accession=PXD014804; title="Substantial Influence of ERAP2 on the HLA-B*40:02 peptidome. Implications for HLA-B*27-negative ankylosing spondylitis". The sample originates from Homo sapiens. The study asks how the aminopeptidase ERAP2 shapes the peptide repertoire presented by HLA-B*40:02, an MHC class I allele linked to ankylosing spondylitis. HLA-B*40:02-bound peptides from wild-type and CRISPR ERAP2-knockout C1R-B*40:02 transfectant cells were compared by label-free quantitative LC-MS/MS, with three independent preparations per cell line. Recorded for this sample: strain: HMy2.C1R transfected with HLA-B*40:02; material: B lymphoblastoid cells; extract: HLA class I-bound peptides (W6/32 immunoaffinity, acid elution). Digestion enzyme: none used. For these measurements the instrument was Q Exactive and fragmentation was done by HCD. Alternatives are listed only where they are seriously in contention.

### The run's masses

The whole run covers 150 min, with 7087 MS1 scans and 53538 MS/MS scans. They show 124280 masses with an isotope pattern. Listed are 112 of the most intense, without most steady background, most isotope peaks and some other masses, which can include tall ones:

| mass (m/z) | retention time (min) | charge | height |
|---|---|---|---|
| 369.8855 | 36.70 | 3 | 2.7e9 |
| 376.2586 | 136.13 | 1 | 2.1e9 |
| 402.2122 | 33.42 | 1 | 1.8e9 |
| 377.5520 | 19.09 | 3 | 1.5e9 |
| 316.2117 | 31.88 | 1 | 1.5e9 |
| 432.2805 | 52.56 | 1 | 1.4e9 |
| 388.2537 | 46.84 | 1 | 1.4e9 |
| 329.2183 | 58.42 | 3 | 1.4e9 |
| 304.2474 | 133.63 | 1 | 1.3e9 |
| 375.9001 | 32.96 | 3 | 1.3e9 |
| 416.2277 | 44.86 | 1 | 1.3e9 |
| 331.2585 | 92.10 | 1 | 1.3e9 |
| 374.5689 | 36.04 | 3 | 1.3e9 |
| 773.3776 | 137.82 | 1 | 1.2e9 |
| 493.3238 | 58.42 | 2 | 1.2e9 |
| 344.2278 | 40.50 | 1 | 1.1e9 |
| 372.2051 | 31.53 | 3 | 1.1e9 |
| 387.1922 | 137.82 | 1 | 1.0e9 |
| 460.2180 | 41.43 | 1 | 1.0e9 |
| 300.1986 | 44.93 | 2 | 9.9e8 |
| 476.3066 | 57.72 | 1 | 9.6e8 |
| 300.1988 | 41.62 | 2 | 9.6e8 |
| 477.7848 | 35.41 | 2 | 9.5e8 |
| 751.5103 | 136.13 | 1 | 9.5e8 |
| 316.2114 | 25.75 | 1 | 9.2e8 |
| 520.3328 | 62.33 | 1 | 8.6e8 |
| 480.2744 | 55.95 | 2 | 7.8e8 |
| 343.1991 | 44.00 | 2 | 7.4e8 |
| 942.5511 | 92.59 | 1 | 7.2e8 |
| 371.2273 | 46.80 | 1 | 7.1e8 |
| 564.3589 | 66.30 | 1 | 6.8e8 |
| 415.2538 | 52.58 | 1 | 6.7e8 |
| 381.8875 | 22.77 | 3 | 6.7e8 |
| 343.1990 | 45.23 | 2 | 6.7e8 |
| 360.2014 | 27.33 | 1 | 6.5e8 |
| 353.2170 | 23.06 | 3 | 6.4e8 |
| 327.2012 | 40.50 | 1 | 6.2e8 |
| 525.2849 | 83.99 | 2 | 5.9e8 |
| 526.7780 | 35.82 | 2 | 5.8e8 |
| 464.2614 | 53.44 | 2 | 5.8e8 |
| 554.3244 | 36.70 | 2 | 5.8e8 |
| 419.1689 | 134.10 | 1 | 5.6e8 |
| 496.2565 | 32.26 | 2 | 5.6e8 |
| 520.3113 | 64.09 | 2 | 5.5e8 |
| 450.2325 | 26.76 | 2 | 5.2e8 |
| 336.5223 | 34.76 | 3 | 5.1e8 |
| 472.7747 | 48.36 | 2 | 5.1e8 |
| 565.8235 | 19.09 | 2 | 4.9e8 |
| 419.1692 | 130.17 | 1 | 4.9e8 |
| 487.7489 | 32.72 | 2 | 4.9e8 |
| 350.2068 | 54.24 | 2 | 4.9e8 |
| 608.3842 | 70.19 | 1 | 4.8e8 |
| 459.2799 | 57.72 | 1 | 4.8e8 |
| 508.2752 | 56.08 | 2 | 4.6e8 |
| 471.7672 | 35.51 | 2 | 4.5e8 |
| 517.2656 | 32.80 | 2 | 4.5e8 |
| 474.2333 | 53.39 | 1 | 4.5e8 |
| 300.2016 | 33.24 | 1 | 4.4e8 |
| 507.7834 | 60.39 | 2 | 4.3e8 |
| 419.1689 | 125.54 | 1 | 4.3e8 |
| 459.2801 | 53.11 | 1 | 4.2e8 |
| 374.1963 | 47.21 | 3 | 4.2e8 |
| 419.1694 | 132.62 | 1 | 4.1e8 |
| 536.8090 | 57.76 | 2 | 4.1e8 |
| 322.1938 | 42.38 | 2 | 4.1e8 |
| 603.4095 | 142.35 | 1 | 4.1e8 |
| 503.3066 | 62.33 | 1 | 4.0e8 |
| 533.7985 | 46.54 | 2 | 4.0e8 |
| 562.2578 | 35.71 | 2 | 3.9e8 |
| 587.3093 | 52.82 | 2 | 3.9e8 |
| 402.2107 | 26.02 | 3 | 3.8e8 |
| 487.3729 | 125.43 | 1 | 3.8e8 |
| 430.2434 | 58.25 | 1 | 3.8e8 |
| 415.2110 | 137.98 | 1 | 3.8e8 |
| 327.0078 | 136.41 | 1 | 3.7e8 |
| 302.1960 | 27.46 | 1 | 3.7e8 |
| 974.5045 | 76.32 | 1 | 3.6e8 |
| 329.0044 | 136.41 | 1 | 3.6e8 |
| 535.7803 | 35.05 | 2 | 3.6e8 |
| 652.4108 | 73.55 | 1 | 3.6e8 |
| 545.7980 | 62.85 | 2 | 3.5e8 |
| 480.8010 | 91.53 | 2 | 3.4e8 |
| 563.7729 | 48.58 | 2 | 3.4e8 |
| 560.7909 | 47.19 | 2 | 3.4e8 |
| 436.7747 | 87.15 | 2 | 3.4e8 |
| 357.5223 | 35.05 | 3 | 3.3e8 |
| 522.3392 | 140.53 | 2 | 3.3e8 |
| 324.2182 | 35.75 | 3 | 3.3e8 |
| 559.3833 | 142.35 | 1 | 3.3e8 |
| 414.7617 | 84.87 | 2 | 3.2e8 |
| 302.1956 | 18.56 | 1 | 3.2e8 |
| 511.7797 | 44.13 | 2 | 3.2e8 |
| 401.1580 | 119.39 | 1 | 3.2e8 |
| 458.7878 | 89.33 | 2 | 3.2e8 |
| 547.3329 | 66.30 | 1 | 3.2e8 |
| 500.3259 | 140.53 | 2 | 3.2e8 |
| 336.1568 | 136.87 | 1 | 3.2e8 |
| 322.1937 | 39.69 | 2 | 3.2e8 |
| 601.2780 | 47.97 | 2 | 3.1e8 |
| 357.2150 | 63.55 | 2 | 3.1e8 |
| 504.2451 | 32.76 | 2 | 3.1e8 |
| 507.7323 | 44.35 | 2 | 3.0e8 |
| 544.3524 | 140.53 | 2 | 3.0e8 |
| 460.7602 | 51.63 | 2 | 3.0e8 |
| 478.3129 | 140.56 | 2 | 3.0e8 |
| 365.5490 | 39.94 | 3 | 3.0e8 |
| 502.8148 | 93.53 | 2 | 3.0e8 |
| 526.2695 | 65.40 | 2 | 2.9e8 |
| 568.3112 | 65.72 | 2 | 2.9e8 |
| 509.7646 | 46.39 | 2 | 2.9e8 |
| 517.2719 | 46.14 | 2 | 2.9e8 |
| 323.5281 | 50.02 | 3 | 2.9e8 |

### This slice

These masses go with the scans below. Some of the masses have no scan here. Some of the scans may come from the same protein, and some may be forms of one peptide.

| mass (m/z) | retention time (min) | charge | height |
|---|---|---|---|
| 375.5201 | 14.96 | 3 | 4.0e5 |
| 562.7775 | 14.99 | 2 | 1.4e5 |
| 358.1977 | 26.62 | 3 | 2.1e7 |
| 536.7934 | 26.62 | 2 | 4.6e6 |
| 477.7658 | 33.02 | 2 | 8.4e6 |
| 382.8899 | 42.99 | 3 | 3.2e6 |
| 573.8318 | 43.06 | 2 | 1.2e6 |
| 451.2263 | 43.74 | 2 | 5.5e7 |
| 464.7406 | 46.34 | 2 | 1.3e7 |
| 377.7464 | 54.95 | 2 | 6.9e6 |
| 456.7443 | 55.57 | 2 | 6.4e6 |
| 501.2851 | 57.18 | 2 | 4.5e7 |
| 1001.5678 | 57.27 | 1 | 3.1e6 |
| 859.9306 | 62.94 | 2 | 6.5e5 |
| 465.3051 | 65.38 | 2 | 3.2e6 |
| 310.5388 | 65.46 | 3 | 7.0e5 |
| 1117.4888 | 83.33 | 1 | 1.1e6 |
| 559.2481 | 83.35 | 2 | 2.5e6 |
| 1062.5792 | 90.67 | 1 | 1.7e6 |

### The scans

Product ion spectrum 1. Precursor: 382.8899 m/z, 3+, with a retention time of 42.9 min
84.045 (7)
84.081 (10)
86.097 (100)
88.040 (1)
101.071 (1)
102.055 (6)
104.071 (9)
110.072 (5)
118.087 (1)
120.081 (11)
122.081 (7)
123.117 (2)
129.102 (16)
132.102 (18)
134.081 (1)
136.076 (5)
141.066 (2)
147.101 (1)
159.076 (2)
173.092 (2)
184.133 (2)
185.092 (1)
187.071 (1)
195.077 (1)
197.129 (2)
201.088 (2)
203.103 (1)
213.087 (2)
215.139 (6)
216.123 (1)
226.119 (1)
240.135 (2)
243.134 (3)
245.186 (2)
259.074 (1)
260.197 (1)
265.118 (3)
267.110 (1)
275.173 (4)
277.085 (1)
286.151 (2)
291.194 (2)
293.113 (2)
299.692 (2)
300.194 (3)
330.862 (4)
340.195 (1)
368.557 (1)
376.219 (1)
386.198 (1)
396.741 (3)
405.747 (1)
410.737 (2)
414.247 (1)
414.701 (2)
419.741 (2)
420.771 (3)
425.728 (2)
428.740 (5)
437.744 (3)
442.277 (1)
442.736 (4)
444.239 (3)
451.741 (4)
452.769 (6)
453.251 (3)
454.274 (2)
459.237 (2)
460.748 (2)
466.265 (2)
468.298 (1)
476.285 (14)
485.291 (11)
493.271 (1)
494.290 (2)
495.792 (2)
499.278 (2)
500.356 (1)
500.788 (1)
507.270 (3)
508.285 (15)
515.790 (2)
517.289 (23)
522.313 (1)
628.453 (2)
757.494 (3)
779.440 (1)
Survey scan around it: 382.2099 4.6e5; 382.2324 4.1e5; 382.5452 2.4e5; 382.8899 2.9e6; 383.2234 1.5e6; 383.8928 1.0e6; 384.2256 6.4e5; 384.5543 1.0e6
Fragment annotation:
- 132.102: y1
- 245.186: y2
- 500.356: y4
- 628.453: y5
- 757.494: y6
- 452.769: y7++
- 517.289: y8++
- 243.134: b2
- 451.741: b7++
- 508.285: b8++
- 420.771: y7-CH4SO++
- 485.291: y8-CH4SO++
- 442.736: b7-H2O++
- 499.278: b8-H2O++
- 215.139: a2
- 259.074: int(EM[Oxidation]-H2O)
- 277.085: int(EM[Oxidation])
- 414.247: int(EKR)
- 84.045: imm E-H2O
- 84.081: imm K-NH3
- 86.097: imm L/I
- 102.055: imm E
Proposed sequence: IEM[Oxidation]EKRVIL
Conf.: 99%
Also possible: n/a

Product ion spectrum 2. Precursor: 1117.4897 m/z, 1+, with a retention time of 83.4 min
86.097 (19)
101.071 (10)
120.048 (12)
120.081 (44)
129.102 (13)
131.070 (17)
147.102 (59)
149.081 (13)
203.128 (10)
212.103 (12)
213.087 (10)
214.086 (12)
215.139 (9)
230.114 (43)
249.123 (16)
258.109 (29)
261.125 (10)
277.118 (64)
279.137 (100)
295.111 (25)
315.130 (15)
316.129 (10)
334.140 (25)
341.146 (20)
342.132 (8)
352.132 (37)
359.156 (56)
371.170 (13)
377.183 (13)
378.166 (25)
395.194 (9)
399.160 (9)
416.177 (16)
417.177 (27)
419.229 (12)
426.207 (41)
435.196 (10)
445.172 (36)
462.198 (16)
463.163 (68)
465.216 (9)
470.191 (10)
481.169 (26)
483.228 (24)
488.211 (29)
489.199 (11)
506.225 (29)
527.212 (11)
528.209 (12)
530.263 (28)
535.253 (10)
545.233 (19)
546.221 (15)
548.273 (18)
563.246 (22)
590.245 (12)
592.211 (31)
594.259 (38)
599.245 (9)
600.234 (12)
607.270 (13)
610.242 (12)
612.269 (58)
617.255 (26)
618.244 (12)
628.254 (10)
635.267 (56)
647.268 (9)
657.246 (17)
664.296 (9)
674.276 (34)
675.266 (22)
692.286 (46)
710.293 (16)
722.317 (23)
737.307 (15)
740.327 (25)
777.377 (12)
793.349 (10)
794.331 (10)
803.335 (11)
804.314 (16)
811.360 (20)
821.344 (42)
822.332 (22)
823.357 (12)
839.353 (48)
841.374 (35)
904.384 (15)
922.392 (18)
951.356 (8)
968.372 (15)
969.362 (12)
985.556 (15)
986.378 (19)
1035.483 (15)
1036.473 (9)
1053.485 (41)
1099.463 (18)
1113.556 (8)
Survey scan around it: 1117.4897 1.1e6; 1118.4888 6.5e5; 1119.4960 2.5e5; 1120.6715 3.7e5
Fragment annotation:
- 279.137: y2
- 426.207: y3
- 483.228: y4
- 612.269: y5
- 740.327: y6
- 841.374: y7
- 277.118: b2
- 378.166: b3
- 506.225: b4
- 635.267: b5
- 692.286: b6
- 839.353: b7
- 215.139: y2-CH4SO
- 261.125: y2-H2O
- 419.229: y4-CH4SO
- 465.216: y4-H2O
- 548.273: y5-CH4SO
- 594.259: y5-H2O
- 722.317: y6-H2O
- 777.377: y7-CH4SO
- 823.357: y7-H2O
- 488.211: b4-H2O
- 489.199: b4-NH3
- 617.255: b5-H2O
- 618.244: b5-NH3
- 674.276: b6-H2O
- 675.266: b6-NH3
- 821.344: b7-H2O
- 822.332: b7-NH3
- 922.392: b8-CH4SO
- 968.372: b8-H2O
- 969.362: b8-NH3
- 249.123: a2
- 607.270: a5
- 664.296: a6
- 811.360: a7
- 1053.485: prec-CH4SO
- 212.103: int(TQ-H2O)
- 230.114: int(TQ)
- 258.109: int(QE)
- 295.111: int(FM[Oxidation])
- 315.130: int(QEG)
- 316.129: int(EGF-H2O)
- 334.140: int(EGF)
- 341.146: int(ETQ-H2O)
- 352.132: int(GFM[Oxidation])
- 359.156: int(ETQ)
- 416.177: int(TQEG)
- 462.198: int(QEGF)
- 86.097: imm L/I
- 101.071: imm Q
- 120.081: imm F
Proposed sequence: FETQEGFM[Oxidation]L
Conf.: 99%
Also possible: n/a

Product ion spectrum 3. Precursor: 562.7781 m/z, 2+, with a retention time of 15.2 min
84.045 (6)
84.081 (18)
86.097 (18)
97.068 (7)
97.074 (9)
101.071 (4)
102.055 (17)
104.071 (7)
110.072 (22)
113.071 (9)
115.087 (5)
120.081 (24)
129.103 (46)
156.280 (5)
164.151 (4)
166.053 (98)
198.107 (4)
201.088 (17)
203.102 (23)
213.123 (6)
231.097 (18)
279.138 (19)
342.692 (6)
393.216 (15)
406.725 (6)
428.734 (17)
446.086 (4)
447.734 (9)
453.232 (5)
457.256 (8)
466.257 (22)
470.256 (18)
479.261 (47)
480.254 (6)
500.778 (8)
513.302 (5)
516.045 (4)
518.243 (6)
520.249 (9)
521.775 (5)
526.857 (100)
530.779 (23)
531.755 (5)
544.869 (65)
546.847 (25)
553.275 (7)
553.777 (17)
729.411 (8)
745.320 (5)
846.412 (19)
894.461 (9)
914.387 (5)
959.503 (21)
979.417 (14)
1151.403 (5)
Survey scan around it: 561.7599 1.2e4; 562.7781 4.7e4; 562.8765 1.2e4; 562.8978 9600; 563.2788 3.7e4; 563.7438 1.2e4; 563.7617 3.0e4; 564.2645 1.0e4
Fragment annotation:
- 166.053: y1
- 279.138: y2
- 894.461: y7
- 447.734: y7++
- 231.097: b2
- 846.412: b7
- 959.503: b8
- 480.254: b8++
- 470.256: b4-NH3
- 203.102: a2
- 530.779: prec-CH4SO++
- 553.777: prec-H2O++
- 84.045: imm E-H2O
- 84.081: imm K-NH3
- 86.097: imm L/I
- 102.055: imm E
Proposed sequence: TEKKTEEIM[Oxidation]
Conf.: 90%
Also possible: n/a

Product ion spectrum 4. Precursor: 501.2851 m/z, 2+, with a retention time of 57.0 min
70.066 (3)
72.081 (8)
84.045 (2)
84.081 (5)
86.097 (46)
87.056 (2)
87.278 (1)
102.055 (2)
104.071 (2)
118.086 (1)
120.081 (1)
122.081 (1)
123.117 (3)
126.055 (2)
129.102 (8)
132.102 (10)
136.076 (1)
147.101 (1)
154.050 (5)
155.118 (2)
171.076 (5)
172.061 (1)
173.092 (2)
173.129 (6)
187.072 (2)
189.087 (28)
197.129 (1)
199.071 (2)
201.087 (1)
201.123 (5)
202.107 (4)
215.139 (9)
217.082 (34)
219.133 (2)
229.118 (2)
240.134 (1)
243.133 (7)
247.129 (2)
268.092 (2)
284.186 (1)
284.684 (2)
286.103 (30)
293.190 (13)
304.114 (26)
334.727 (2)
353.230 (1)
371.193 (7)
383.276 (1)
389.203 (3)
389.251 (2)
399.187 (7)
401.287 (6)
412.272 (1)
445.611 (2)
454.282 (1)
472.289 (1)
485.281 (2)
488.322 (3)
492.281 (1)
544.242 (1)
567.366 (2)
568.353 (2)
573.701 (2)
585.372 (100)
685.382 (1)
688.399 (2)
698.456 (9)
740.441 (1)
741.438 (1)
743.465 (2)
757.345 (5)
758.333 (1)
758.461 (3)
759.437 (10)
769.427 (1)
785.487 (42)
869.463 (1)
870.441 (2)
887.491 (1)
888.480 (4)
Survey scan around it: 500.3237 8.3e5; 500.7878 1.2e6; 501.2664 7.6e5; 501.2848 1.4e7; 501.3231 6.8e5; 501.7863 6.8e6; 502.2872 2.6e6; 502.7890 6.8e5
Fragment annotation:
- 132.102: y1
- 389.251: y3
- 488.322: y4
- 585.372: y5
- 293.190: y5++
- 698.456: y6
- 785.487: y7
- 217.082: b2
- 304.114: b3
- 769.427: b7
- 215.139: y2-H2O
- 567.366: y5-H2O
- 284.186: y5-H2O++
- 199.071: b2-H2O
- 286.103: b3-H2O
- 399.187: b4-H2O
- 189.087: a2
- 492.281: prec-H2O++
- 173.129: int(SL-CO)
- 197.129: int(PV)
- 201.123: int(SL)
- 353.230: int(PVR)
- 70.066: imm P
- 72.081: imm V
- 84.045: imm E-H2O
- 86.097: imm L/I
- 102.055: imm E
Proposed sequence: SESLPVRTL
Conf.: 99%
Also possible: n/a

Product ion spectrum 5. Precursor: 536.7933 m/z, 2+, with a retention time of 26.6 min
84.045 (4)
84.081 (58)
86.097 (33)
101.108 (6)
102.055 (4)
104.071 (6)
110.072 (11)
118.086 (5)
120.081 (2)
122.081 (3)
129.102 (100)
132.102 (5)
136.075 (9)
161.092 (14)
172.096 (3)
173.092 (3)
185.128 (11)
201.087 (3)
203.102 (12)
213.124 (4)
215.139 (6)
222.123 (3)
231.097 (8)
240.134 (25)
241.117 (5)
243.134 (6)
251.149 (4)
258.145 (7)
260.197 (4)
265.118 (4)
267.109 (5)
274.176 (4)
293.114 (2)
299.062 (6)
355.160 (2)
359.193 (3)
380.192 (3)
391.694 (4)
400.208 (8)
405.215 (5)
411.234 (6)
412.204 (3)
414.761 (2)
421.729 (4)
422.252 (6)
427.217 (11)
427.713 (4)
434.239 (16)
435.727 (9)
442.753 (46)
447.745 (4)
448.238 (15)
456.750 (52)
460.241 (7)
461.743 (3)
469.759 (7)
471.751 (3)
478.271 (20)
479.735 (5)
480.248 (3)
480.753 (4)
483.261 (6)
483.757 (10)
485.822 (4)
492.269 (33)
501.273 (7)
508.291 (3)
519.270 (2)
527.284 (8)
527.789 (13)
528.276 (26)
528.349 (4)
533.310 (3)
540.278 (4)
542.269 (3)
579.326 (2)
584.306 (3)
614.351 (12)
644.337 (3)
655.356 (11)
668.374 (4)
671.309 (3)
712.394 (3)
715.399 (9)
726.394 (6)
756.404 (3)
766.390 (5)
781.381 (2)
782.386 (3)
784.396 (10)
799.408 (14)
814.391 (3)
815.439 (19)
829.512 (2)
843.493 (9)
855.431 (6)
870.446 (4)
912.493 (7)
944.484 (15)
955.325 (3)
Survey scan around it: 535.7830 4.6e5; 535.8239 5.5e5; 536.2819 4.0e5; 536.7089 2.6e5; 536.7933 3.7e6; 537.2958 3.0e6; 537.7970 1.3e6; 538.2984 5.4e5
Fragment annotation:
- 161.092: y2
- 274.176: y3
- 411.234: y4
- 540.278: y5
- 668.374: y6
- 815.439: y7
- 944.484: y8
- 258.145: b2
- 405.215: b3
- 533.310: b4
- 799.408: b6
- 400.208: b6++
- 912.493: b7
- 456.750: b7++
- 492.269: b8++
- 240.134: b2-H2O
- 241.117: b2-NH3
- 644.337: b5-H2O
- 782.386: b6-NH3
- 391.694: b6-NH3++
- 447.745: b7-H2O++
- 448.238: b7-NH3++
- 483.261: b8-H2O++
- 483.757: b8-NH3++
- 101.108: a1
- 527.789: prec-H2O++
- 528.276: prec-NH3++
- 380.192: int(EHI)
- 508.291: int(KEHI)
- 542.269: int(FKEH)
- 84.045: imm E-H2O
- 84.081: imm K-NH3
- 86.097: imm L/I
- 102.055: imm E
- 110.072: imm H
- 120.081: imm F
Proposed sequence: KEFKEHIAA
Conf.: 99%
Also possible: n/a

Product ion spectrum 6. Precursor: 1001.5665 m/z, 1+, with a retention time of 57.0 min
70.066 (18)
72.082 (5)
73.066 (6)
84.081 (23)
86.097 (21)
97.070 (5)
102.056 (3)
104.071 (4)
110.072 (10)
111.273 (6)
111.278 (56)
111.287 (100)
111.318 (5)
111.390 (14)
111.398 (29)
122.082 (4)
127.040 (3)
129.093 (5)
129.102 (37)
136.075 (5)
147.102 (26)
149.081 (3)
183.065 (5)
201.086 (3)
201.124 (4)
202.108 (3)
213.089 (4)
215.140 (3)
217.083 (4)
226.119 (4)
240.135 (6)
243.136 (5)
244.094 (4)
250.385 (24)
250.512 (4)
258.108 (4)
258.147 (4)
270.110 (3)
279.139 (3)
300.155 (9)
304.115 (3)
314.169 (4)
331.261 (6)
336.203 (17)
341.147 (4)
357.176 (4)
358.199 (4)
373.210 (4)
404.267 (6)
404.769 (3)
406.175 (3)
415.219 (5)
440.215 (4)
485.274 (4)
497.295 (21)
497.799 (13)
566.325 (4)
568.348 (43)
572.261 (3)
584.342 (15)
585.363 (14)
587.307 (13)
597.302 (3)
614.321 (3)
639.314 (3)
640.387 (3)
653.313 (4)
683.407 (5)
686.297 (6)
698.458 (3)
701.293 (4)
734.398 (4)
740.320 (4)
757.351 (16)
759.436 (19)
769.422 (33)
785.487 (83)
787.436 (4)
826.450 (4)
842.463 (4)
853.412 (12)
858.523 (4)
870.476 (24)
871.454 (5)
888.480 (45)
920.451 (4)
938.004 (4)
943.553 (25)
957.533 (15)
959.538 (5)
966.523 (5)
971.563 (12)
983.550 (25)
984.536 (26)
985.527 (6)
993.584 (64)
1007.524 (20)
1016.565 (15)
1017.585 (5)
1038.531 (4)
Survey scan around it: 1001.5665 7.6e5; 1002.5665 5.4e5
Same neutral mass as scan 4, at another charge and at about the same time. Shared peaks include that scan's b2, b3, b7, y6 and y7.
Fragment annotation:
- 698.458: y6
- 785.487: y7
- 217.083: b2
- 304.115: b3
- 769.422: b7
- 870.476: b8
- 215.140: y2-H2O
- 568.348: y5-NH3
- 983.550: prec-H2O
- 984.536: prec-NH3
- 70.066: imm P
- 72.082: imm V
- 86.097: imm L/I
- 102.056: imm E
Proposed sequence: SESLPVRTL
Conf.: 98%
Also possible: n/a

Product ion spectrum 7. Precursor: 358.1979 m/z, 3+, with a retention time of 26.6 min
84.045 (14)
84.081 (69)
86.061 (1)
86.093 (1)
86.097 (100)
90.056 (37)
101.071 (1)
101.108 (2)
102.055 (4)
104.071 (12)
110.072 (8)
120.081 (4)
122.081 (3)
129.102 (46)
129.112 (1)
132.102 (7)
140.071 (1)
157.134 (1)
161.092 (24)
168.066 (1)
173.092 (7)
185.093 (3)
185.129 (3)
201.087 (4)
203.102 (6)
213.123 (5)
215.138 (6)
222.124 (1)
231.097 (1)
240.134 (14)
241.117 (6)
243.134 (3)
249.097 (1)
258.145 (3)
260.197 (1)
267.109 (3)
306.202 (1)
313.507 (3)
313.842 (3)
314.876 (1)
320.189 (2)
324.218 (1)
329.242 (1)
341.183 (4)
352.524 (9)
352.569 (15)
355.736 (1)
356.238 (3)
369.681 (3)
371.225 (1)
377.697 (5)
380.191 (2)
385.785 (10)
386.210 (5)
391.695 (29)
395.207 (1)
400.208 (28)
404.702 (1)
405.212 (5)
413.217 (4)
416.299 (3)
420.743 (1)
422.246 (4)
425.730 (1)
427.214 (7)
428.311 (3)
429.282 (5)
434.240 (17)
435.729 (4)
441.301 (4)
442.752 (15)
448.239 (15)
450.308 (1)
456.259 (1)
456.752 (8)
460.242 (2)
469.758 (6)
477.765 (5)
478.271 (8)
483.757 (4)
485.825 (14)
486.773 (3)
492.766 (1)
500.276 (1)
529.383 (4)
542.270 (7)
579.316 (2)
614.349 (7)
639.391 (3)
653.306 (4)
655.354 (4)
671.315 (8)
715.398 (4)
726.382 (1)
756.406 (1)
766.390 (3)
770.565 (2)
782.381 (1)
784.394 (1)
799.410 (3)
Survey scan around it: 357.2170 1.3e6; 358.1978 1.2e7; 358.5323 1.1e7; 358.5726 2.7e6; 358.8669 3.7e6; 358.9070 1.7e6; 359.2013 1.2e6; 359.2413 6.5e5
Same neutral mass as scan 5, at another charge and at about the same time. Recurring here: scan 5's b2, b3, b6, b6++, b7++ and y2.
Fragment annotation:
- 90.056: y1
- 161.092: y2
- 258.145: b2
- 405.212: b3
- 799.410: b6
- 400.208: b6++
- 456.752: b7++
- 240.134: b2-H2O
- 241.117: b2-NH3
- 782.381: b6-NH3
- 391.695: b6-NH3++
- 448.239: b7-NH3++
- 483.757: b8-NH3++
- 101.108: a1
- 352.524: prec-NH3+++
- 157.134: int(IA-CO)
- 185.129: int(IA)
- 249.097: int(EH-H2O)
- 267.109: int(EH)
- 380.191: int(EHI)
- 542.270: int(FKEH)
- 84.045: imm E-H2O
- 84.081: imm K-NH3
- 86.097: imm L/I
- 102.055: imm E
- 110.072: imm H
- 120.081: imm F
Proposed sequence: KEFKEHIAA
Conf.: 95%
Also possible: n/a

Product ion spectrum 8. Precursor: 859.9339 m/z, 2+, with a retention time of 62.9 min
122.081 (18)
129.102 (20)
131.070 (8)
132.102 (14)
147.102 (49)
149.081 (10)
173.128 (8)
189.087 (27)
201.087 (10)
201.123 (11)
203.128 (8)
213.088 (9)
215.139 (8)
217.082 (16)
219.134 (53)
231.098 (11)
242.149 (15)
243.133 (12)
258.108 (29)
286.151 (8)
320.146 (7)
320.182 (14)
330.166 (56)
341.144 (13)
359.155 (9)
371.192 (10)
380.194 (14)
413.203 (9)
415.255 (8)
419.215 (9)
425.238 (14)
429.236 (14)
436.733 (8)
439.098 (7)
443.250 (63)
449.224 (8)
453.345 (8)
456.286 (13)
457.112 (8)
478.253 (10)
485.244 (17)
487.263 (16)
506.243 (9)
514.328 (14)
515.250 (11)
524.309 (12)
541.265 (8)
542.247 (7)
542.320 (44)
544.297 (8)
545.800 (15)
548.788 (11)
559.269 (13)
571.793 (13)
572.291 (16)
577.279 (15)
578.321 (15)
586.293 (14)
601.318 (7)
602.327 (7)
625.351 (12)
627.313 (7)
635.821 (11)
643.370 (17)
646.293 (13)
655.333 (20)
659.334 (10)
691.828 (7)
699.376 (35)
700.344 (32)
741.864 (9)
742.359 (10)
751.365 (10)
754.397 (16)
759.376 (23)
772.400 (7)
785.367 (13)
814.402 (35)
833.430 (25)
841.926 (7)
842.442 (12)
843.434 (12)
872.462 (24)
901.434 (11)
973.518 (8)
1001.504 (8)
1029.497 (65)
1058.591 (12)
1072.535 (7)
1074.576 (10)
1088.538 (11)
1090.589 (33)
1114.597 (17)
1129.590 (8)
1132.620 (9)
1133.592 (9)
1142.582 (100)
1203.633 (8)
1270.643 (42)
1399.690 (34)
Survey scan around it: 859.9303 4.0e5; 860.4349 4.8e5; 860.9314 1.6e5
Fragment annotation:
- 132.102: y1
- 219.134: y2
- 320.182: y3
- 449.224: y4
- 577.279: y5
- 286.151: b2
- 485.244: b4
- 586.293: b5
- 699.376: b6
- 814.402: b7
- 901.434: b8
- 1029.497: b9
- 515.250: b9++
- 1142.582: b10
- 571.793: b10++
- 1270.643: b11
- 635.821: b11++
- 1399.690: b12
- 700.344: b12++
- 201.123: y2-H2O
- 559.269: y5-H2O
- 506.243: b9-H2O++
- 627.313: b11-NH3++
- 691.828: b12-NH3++
- 741.864: b13-H2O++
- 742.359: b13-NH3++
- 785.367: b14-H2O++
- 1001.504: a9
- 330.166: int(TLD)
- 341.144: int(QET-H2O)
- 359.155: int(QET)
- 371.192: int(IQE)
- 572.291: b10++ 13C
Proposed sequence: REAQTLDSQIQETSI
Conf.: 99%
Also possible: n/a

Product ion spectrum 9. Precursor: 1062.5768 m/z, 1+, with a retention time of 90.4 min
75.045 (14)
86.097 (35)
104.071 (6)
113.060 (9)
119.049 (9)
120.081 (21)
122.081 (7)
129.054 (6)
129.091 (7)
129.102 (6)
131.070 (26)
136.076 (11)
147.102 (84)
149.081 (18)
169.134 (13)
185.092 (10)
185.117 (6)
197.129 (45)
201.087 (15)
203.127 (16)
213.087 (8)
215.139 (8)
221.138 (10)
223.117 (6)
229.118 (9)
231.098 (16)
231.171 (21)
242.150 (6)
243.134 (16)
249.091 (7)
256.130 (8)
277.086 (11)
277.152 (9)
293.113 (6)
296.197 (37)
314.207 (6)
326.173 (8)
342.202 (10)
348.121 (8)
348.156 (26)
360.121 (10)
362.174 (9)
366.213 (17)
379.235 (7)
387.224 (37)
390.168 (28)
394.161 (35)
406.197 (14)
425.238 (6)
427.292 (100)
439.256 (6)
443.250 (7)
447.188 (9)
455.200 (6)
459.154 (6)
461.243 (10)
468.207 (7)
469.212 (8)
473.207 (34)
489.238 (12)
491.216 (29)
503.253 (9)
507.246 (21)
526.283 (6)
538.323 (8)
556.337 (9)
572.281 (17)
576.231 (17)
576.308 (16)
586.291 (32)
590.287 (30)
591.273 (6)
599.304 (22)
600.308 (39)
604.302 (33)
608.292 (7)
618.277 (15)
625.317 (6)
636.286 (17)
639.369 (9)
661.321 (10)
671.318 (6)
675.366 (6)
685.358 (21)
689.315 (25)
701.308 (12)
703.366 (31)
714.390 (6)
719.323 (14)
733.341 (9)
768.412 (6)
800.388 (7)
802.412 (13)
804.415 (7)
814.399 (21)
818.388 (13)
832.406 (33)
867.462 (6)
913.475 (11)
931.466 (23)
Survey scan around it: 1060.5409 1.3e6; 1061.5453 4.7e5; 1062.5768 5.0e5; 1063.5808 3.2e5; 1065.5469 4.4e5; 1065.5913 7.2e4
Fragment annotation:
- 231.171: y2
- 427.292: y4
- 556.337: y5
- 231.098: b2
- 394.161: b3
- 507.246: b4
- 636.286: b5
- 733.341: b6
- 832.406: b7
- 538.323: y5-H2O
- 489.238: b4-H2O
- 618.277: b5-H2O
- 814.399: b7-H2O
- 913.475: b8-H2O
- 608.292: a5
- 804.415: a7
- 296.197: int(PVV)
- 326.173: int(EPV)
- 406.197: int(EYL)
- 425.238: int(EPVV)
- 439.256: int(LEPV)
- 503.253: int(YLEP)
- 86.097: imm L/I
- 136.076: imm Y
Proposed sequence: TEYLEPVVL
Conf.: 98%
Also possible: n/a

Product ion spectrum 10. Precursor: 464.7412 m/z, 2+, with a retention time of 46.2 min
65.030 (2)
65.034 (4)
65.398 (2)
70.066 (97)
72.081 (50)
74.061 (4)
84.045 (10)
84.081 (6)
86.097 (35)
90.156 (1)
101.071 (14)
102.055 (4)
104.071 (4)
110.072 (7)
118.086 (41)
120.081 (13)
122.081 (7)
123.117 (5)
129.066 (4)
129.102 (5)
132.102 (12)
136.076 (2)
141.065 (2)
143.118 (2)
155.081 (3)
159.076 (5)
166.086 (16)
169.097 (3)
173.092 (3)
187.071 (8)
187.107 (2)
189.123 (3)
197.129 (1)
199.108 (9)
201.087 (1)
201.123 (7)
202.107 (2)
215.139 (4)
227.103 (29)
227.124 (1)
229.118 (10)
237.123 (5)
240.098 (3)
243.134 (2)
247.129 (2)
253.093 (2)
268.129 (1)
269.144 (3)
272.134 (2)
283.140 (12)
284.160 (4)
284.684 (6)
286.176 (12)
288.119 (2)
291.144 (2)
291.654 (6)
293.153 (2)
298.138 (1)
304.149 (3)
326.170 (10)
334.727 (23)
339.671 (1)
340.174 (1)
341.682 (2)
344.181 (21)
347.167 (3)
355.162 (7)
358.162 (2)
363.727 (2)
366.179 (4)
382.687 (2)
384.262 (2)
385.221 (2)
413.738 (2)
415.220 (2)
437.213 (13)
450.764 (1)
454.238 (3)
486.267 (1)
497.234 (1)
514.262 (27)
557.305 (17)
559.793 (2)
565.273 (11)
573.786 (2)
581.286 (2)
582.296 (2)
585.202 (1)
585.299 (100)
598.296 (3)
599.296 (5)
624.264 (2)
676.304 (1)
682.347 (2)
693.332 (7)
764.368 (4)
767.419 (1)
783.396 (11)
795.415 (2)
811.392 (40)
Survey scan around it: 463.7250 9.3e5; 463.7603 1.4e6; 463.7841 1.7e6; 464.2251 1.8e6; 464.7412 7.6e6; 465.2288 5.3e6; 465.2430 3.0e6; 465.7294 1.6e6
Fragment annotation:
- 118.086: y1
- 247.129: y2
- 344.181: y3
- 415.220: y4
- 272.134: b2
- 385.221: b3
- 514.262: b4
- 585.299: b5
- 293.153: b5++
- 682.347: b6
- 341.682: b6++
- 811.392: b7
- 229.118: y2-H2O
- 326.170: y3-H2O
- 497.234: b4-NH3
- 486.267: a4
- 557.305: a5
- 783.396: a7
- 169.097: int(AP)
- 173.092: int(EA-CO)
- 199.108: int(PE-CO)
- 201.087: int(EA)
- 215.139: int(LE-CO)
- 227.103: int(PE)
- 243.134: int(LE)
- 298.138: int(EAP)
- 358.162: int(DLE)
- 70.066: imm P
- 72.081: imm V
- 84.045: imm E-H2O
- 86.097: imm L/I
- 102.055: imm E
Proposed sequence: RDLEAPEV
Conf.: 99%
Also possible: n/a

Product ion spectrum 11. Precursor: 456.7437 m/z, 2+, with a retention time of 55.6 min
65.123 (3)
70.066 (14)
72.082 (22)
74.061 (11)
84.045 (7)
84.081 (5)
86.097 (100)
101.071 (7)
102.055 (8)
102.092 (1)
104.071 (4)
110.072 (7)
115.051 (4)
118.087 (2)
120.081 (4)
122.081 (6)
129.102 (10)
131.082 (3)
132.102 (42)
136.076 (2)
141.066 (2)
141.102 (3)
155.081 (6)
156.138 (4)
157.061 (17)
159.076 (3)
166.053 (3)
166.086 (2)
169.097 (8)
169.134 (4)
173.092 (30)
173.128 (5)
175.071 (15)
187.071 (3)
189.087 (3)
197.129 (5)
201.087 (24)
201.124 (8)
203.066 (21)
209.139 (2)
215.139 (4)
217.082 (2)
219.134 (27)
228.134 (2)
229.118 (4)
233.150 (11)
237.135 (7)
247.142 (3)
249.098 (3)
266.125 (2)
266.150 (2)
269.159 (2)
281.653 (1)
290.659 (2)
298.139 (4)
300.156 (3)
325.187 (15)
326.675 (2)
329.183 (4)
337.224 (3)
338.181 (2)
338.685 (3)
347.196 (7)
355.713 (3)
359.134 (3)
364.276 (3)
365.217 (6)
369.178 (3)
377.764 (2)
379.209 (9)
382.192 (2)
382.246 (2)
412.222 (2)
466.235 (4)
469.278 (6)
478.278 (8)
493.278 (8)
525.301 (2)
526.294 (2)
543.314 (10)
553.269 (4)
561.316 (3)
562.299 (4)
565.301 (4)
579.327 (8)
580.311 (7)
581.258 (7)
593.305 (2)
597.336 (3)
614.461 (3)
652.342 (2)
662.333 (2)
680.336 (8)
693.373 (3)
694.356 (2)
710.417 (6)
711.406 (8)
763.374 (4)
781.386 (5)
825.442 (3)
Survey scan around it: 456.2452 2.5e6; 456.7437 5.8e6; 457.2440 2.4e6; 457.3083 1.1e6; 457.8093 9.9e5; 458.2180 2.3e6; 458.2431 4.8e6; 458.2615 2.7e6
Fragment annotation:
- 132.102: y1
- 233.150: y2
- 469.278: y4
- 597.336: y5
- 710.417: y6
- 355.713: y6++
- 825.442: y7
- 203.066: b2
- 680.336: b6
- 781.386: b7
- 215.139: y2-H2O
- 579.327: y5-H2O
- 580.311: y5-NH3
- 290.659: y5-NH3++
- 347.196: y6-NH3++
- 298.139: b3-H2O
- 763.374: b7-H2O
- 382.192: b7-H2O++
- 175.071: a2
- 652.342: a6
- 173.128: int(VT-CO)
- 201.124: int(VT)
- 209.139: int(HV-CO)
- 229.118: int(DL)
- 237.135: int(HV)
- 266.125: int(QH)
- 338.181: int(HVT)
- 379.209: int(LQH)
- 478.278: int(LQHV)
- 72.082: imm V
- 74.061: imm T
- 84.045: imm Q-NH3
- 86.097: imm L/I
- 101.071: imm Q
- 110.072: imm H
Proposed sequence: SDLQHVTL
Conf.: 99%
Also possible: n/a

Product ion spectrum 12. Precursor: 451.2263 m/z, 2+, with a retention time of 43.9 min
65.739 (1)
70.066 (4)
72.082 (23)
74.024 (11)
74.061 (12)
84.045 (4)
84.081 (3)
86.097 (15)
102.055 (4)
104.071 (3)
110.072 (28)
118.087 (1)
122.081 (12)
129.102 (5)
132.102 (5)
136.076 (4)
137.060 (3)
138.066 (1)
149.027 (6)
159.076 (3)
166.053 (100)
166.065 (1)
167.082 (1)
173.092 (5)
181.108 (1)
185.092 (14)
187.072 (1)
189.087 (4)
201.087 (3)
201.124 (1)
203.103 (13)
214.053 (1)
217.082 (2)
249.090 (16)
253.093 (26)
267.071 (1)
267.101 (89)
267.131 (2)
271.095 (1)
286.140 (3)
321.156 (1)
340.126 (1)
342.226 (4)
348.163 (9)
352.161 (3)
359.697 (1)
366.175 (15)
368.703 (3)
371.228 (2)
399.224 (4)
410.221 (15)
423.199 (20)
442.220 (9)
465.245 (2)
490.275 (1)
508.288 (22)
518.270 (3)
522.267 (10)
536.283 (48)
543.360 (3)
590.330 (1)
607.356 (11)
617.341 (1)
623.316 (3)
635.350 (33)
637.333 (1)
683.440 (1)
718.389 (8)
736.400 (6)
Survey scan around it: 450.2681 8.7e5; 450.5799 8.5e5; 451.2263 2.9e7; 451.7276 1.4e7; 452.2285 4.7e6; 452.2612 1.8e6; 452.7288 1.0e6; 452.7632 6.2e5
Fragment annotation:
- 166.053: y1
- 267.101: y2
- 286.140: b3
- 423.199: b4
- 536.283: b5
- 635.350: b6
- 736.400: b7
- 368.703: b7++
- 102.055: y1-CH4SO
- 203.103: y2-CH4SO
- 249.090: y2-H2O
- 348.163: y3-H2O
- 518.270: b5-H2O
- 617.341: b6-H2O
- 718.389: b7-H2O
- 359.697: b7-H2O++
- 508.288: a5
- 607.356: a6
- 442.220: prec-H2O++
- 201.124: int(VT)
- 72.082: imm V
- 74.061: imm T
- 86.097: imm L/I
- 110.072: imm H
Proposed sequence: DGLHLVTM[Oxidation]
Conf.: 80%
Also possible: n/a

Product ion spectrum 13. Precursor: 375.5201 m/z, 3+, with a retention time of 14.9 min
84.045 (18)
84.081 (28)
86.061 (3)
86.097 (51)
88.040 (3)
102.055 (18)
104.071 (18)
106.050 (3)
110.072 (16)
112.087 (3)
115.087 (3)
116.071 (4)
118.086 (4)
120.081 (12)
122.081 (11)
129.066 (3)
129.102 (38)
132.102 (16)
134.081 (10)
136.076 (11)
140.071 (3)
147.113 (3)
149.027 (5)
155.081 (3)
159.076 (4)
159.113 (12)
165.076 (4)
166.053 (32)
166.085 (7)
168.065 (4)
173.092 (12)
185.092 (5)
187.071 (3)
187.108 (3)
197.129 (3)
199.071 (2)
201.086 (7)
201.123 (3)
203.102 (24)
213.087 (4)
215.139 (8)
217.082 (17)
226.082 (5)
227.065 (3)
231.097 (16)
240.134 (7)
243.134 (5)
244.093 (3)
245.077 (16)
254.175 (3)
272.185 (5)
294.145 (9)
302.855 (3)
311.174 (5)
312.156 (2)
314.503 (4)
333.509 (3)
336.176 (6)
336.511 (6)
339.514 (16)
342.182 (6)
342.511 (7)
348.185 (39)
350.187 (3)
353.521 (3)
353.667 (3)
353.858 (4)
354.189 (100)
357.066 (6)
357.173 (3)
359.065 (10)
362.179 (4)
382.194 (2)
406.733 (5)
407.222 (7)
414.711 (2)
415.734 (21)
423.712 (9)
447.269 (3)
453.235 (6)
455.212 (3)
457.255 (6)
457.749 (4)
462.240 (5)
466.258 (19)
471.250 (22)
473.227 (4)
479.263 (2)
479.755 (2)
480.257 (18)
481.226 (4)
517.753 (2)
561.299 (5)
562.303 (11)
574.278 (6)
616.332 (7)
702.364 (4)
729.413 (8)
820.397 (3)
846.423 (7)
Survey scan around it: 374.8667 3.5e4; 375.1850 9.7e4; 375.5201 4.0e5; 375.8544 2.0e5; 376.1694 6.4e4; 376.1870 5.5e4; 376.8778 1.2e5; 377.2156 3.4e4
The same neutral mass as scan 3, in a different charge state and at about the same time. The peaks in common include scan 3's b2, b7, b8++ and y1.
Fragment annotation:
- 166.053: y1
- 231.097: b2
- 846.423: b7
- 423.712: b7++
- 480.257: b8++
- 215.139: y2-CH4SO
- 473.227: y4-CH4SO
- 702.364: y6-CH4SO
- 213.087: b2-H2O
- 350.187: b6-H2O++
- 414.711: b7-H2O++
- 471.250: b8-H2O++
- 203.102: a2
- 354.189: prec-CH4SO+++
- 84.045: imm E-H2O
- 84.081: imm K-NH3
- 86.097: imm L/I
- 102.055: imm E
Proposed sequence: TEKKTEEIM[Oxidation]
Conf.: 90%
Also possible: n/a

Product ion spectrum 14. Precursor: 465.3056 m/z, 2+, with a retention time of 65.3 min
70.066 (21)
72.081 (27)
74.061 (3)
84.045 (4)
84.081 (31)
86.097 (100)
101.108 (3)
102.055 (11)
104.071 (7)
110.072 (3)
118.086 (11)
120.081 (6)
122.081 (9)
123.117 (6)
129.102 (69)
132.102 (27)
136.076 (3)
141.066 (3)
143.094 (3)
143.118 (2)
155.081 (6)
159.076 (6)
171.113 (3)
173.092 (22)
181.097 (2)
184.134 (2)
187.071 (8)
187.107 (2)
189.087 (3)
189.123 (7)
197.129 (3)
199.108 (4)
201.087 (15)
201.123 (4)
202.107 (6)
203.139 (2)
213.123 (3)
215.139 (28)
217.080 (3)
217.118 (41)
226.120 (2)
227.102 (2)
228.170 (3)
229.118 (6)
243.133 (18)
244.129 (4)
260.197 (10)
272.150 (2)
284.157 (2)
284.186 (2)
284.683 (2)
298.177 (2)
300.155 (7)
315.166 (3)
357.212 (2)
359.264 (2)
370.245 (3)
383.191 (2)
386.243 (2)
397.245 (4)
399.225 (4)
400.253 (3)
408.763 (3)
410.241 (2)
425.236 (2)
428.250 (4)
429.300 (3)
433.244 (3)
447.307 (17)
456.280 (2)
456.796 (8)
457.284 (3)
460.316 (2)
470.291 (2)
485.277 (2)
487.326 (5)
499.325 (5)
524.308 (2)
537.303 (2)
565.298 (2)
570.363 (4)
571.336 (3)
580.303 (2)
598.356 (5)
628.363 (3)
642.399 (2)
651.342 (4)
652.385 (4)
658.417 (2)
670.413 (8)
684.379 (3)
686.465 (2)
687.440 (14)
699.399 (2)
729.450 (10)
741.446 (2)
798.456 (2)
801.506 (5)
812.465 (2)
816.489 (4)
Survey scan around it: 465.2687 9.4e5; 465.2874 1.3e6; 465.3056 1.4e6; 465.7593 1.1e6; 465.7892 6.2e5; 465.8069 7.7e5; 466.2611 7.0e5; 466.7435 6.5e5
Fragment annotation:
- 132.102: y1
- 260.197: y2
- 359.264: y3
- 460.316: y4
- 801.506: y7
- 244.129: b2
- 357.212: b3
- 470.291: b4
- 571.336: b5
- 670.413: b6
- 226.120: b2-H2O
- 227.102: b2-NH3
- 101.108: a1
- 456.796: prec-NH3++
- 72.081: imm V
- 74.061: imm T
- 84.081: imm K-NH3
- 86.097: imm L/I
Proposed sequence: KDLLTVKL
Conf.: 99%
Also possible: n/a

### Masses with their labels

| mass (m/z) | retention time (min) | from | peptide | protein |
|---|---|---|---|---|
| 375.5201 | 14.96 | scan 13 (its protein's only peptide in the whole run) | TEKKTEEIM[Oxidation] | NUDT19 (rests on one peptide) |
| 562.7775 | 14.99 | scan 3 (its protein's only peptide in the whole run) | TEKKTEEIM[Oxidation] | NUDT19 (rests on one peptide) |
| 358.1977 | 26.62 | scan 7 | KEFKEHIAA | BAG6 |
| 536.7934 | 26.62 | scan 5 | KEFKEHIAA | BAG6 |
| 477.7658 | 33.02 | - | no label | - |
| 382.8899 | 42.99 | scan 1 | IEM[Oxidation]EKRVIL | CASP8 |
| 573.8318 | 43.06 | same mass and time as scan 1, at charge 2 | IEM[Oxidation]EKRVIL | CASP8 |
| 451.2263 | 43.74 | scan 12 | DGLHLVTM[Oxidation] (uncertain) | - |
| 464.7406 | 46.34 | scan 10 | RDLEAPEV | BAG6 |
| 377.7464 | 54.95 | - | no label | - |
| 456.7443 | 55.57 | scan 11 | SDLQHVTL | PRR11 |
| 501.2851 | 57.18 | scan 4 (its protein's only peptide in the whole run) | SESLPVRTL | FNDC3B (rests on one peptide) |
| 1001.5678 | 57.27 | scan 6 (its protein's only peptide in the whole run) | SESLPVRTL | FNDC3B (rests on one peptide) |
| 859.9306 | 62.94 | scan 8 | REAQTLDSQIQETSI | MAP4 |
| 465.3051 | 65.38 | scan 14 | KDLLTVKL | PRR11 |
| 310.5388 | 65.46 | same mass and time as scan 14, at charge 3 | KDLLTVKL | PRR11 |
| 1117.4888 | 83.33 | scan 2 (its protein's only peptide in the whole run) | FETQEGFM[Oxidation]L | PIM2 (rests on one peptide) |
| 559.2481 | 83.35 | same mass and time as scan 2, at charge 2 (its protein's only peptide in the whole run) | FETQEGFM[Oxidation]L | PIM2 (rests on one peptide) |
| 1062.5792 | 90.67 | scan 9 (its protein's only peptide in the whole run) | TEYLEPVVL | GUF1 (rests on one peptide) |

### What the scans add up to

- Scans 5, 7 and 10: 2 peptides of Large proline-rich protein BAG6 (BAG6, P46379). These scans cover residues 40-48 and 1087-1094 of its 1132 residues.
- Scans 11 and 14: 2 peptides of Proline-rich protein 11 (PRR11, Q96HE9). These scans cover residues 230-237 and 263-270 of its 360 residues.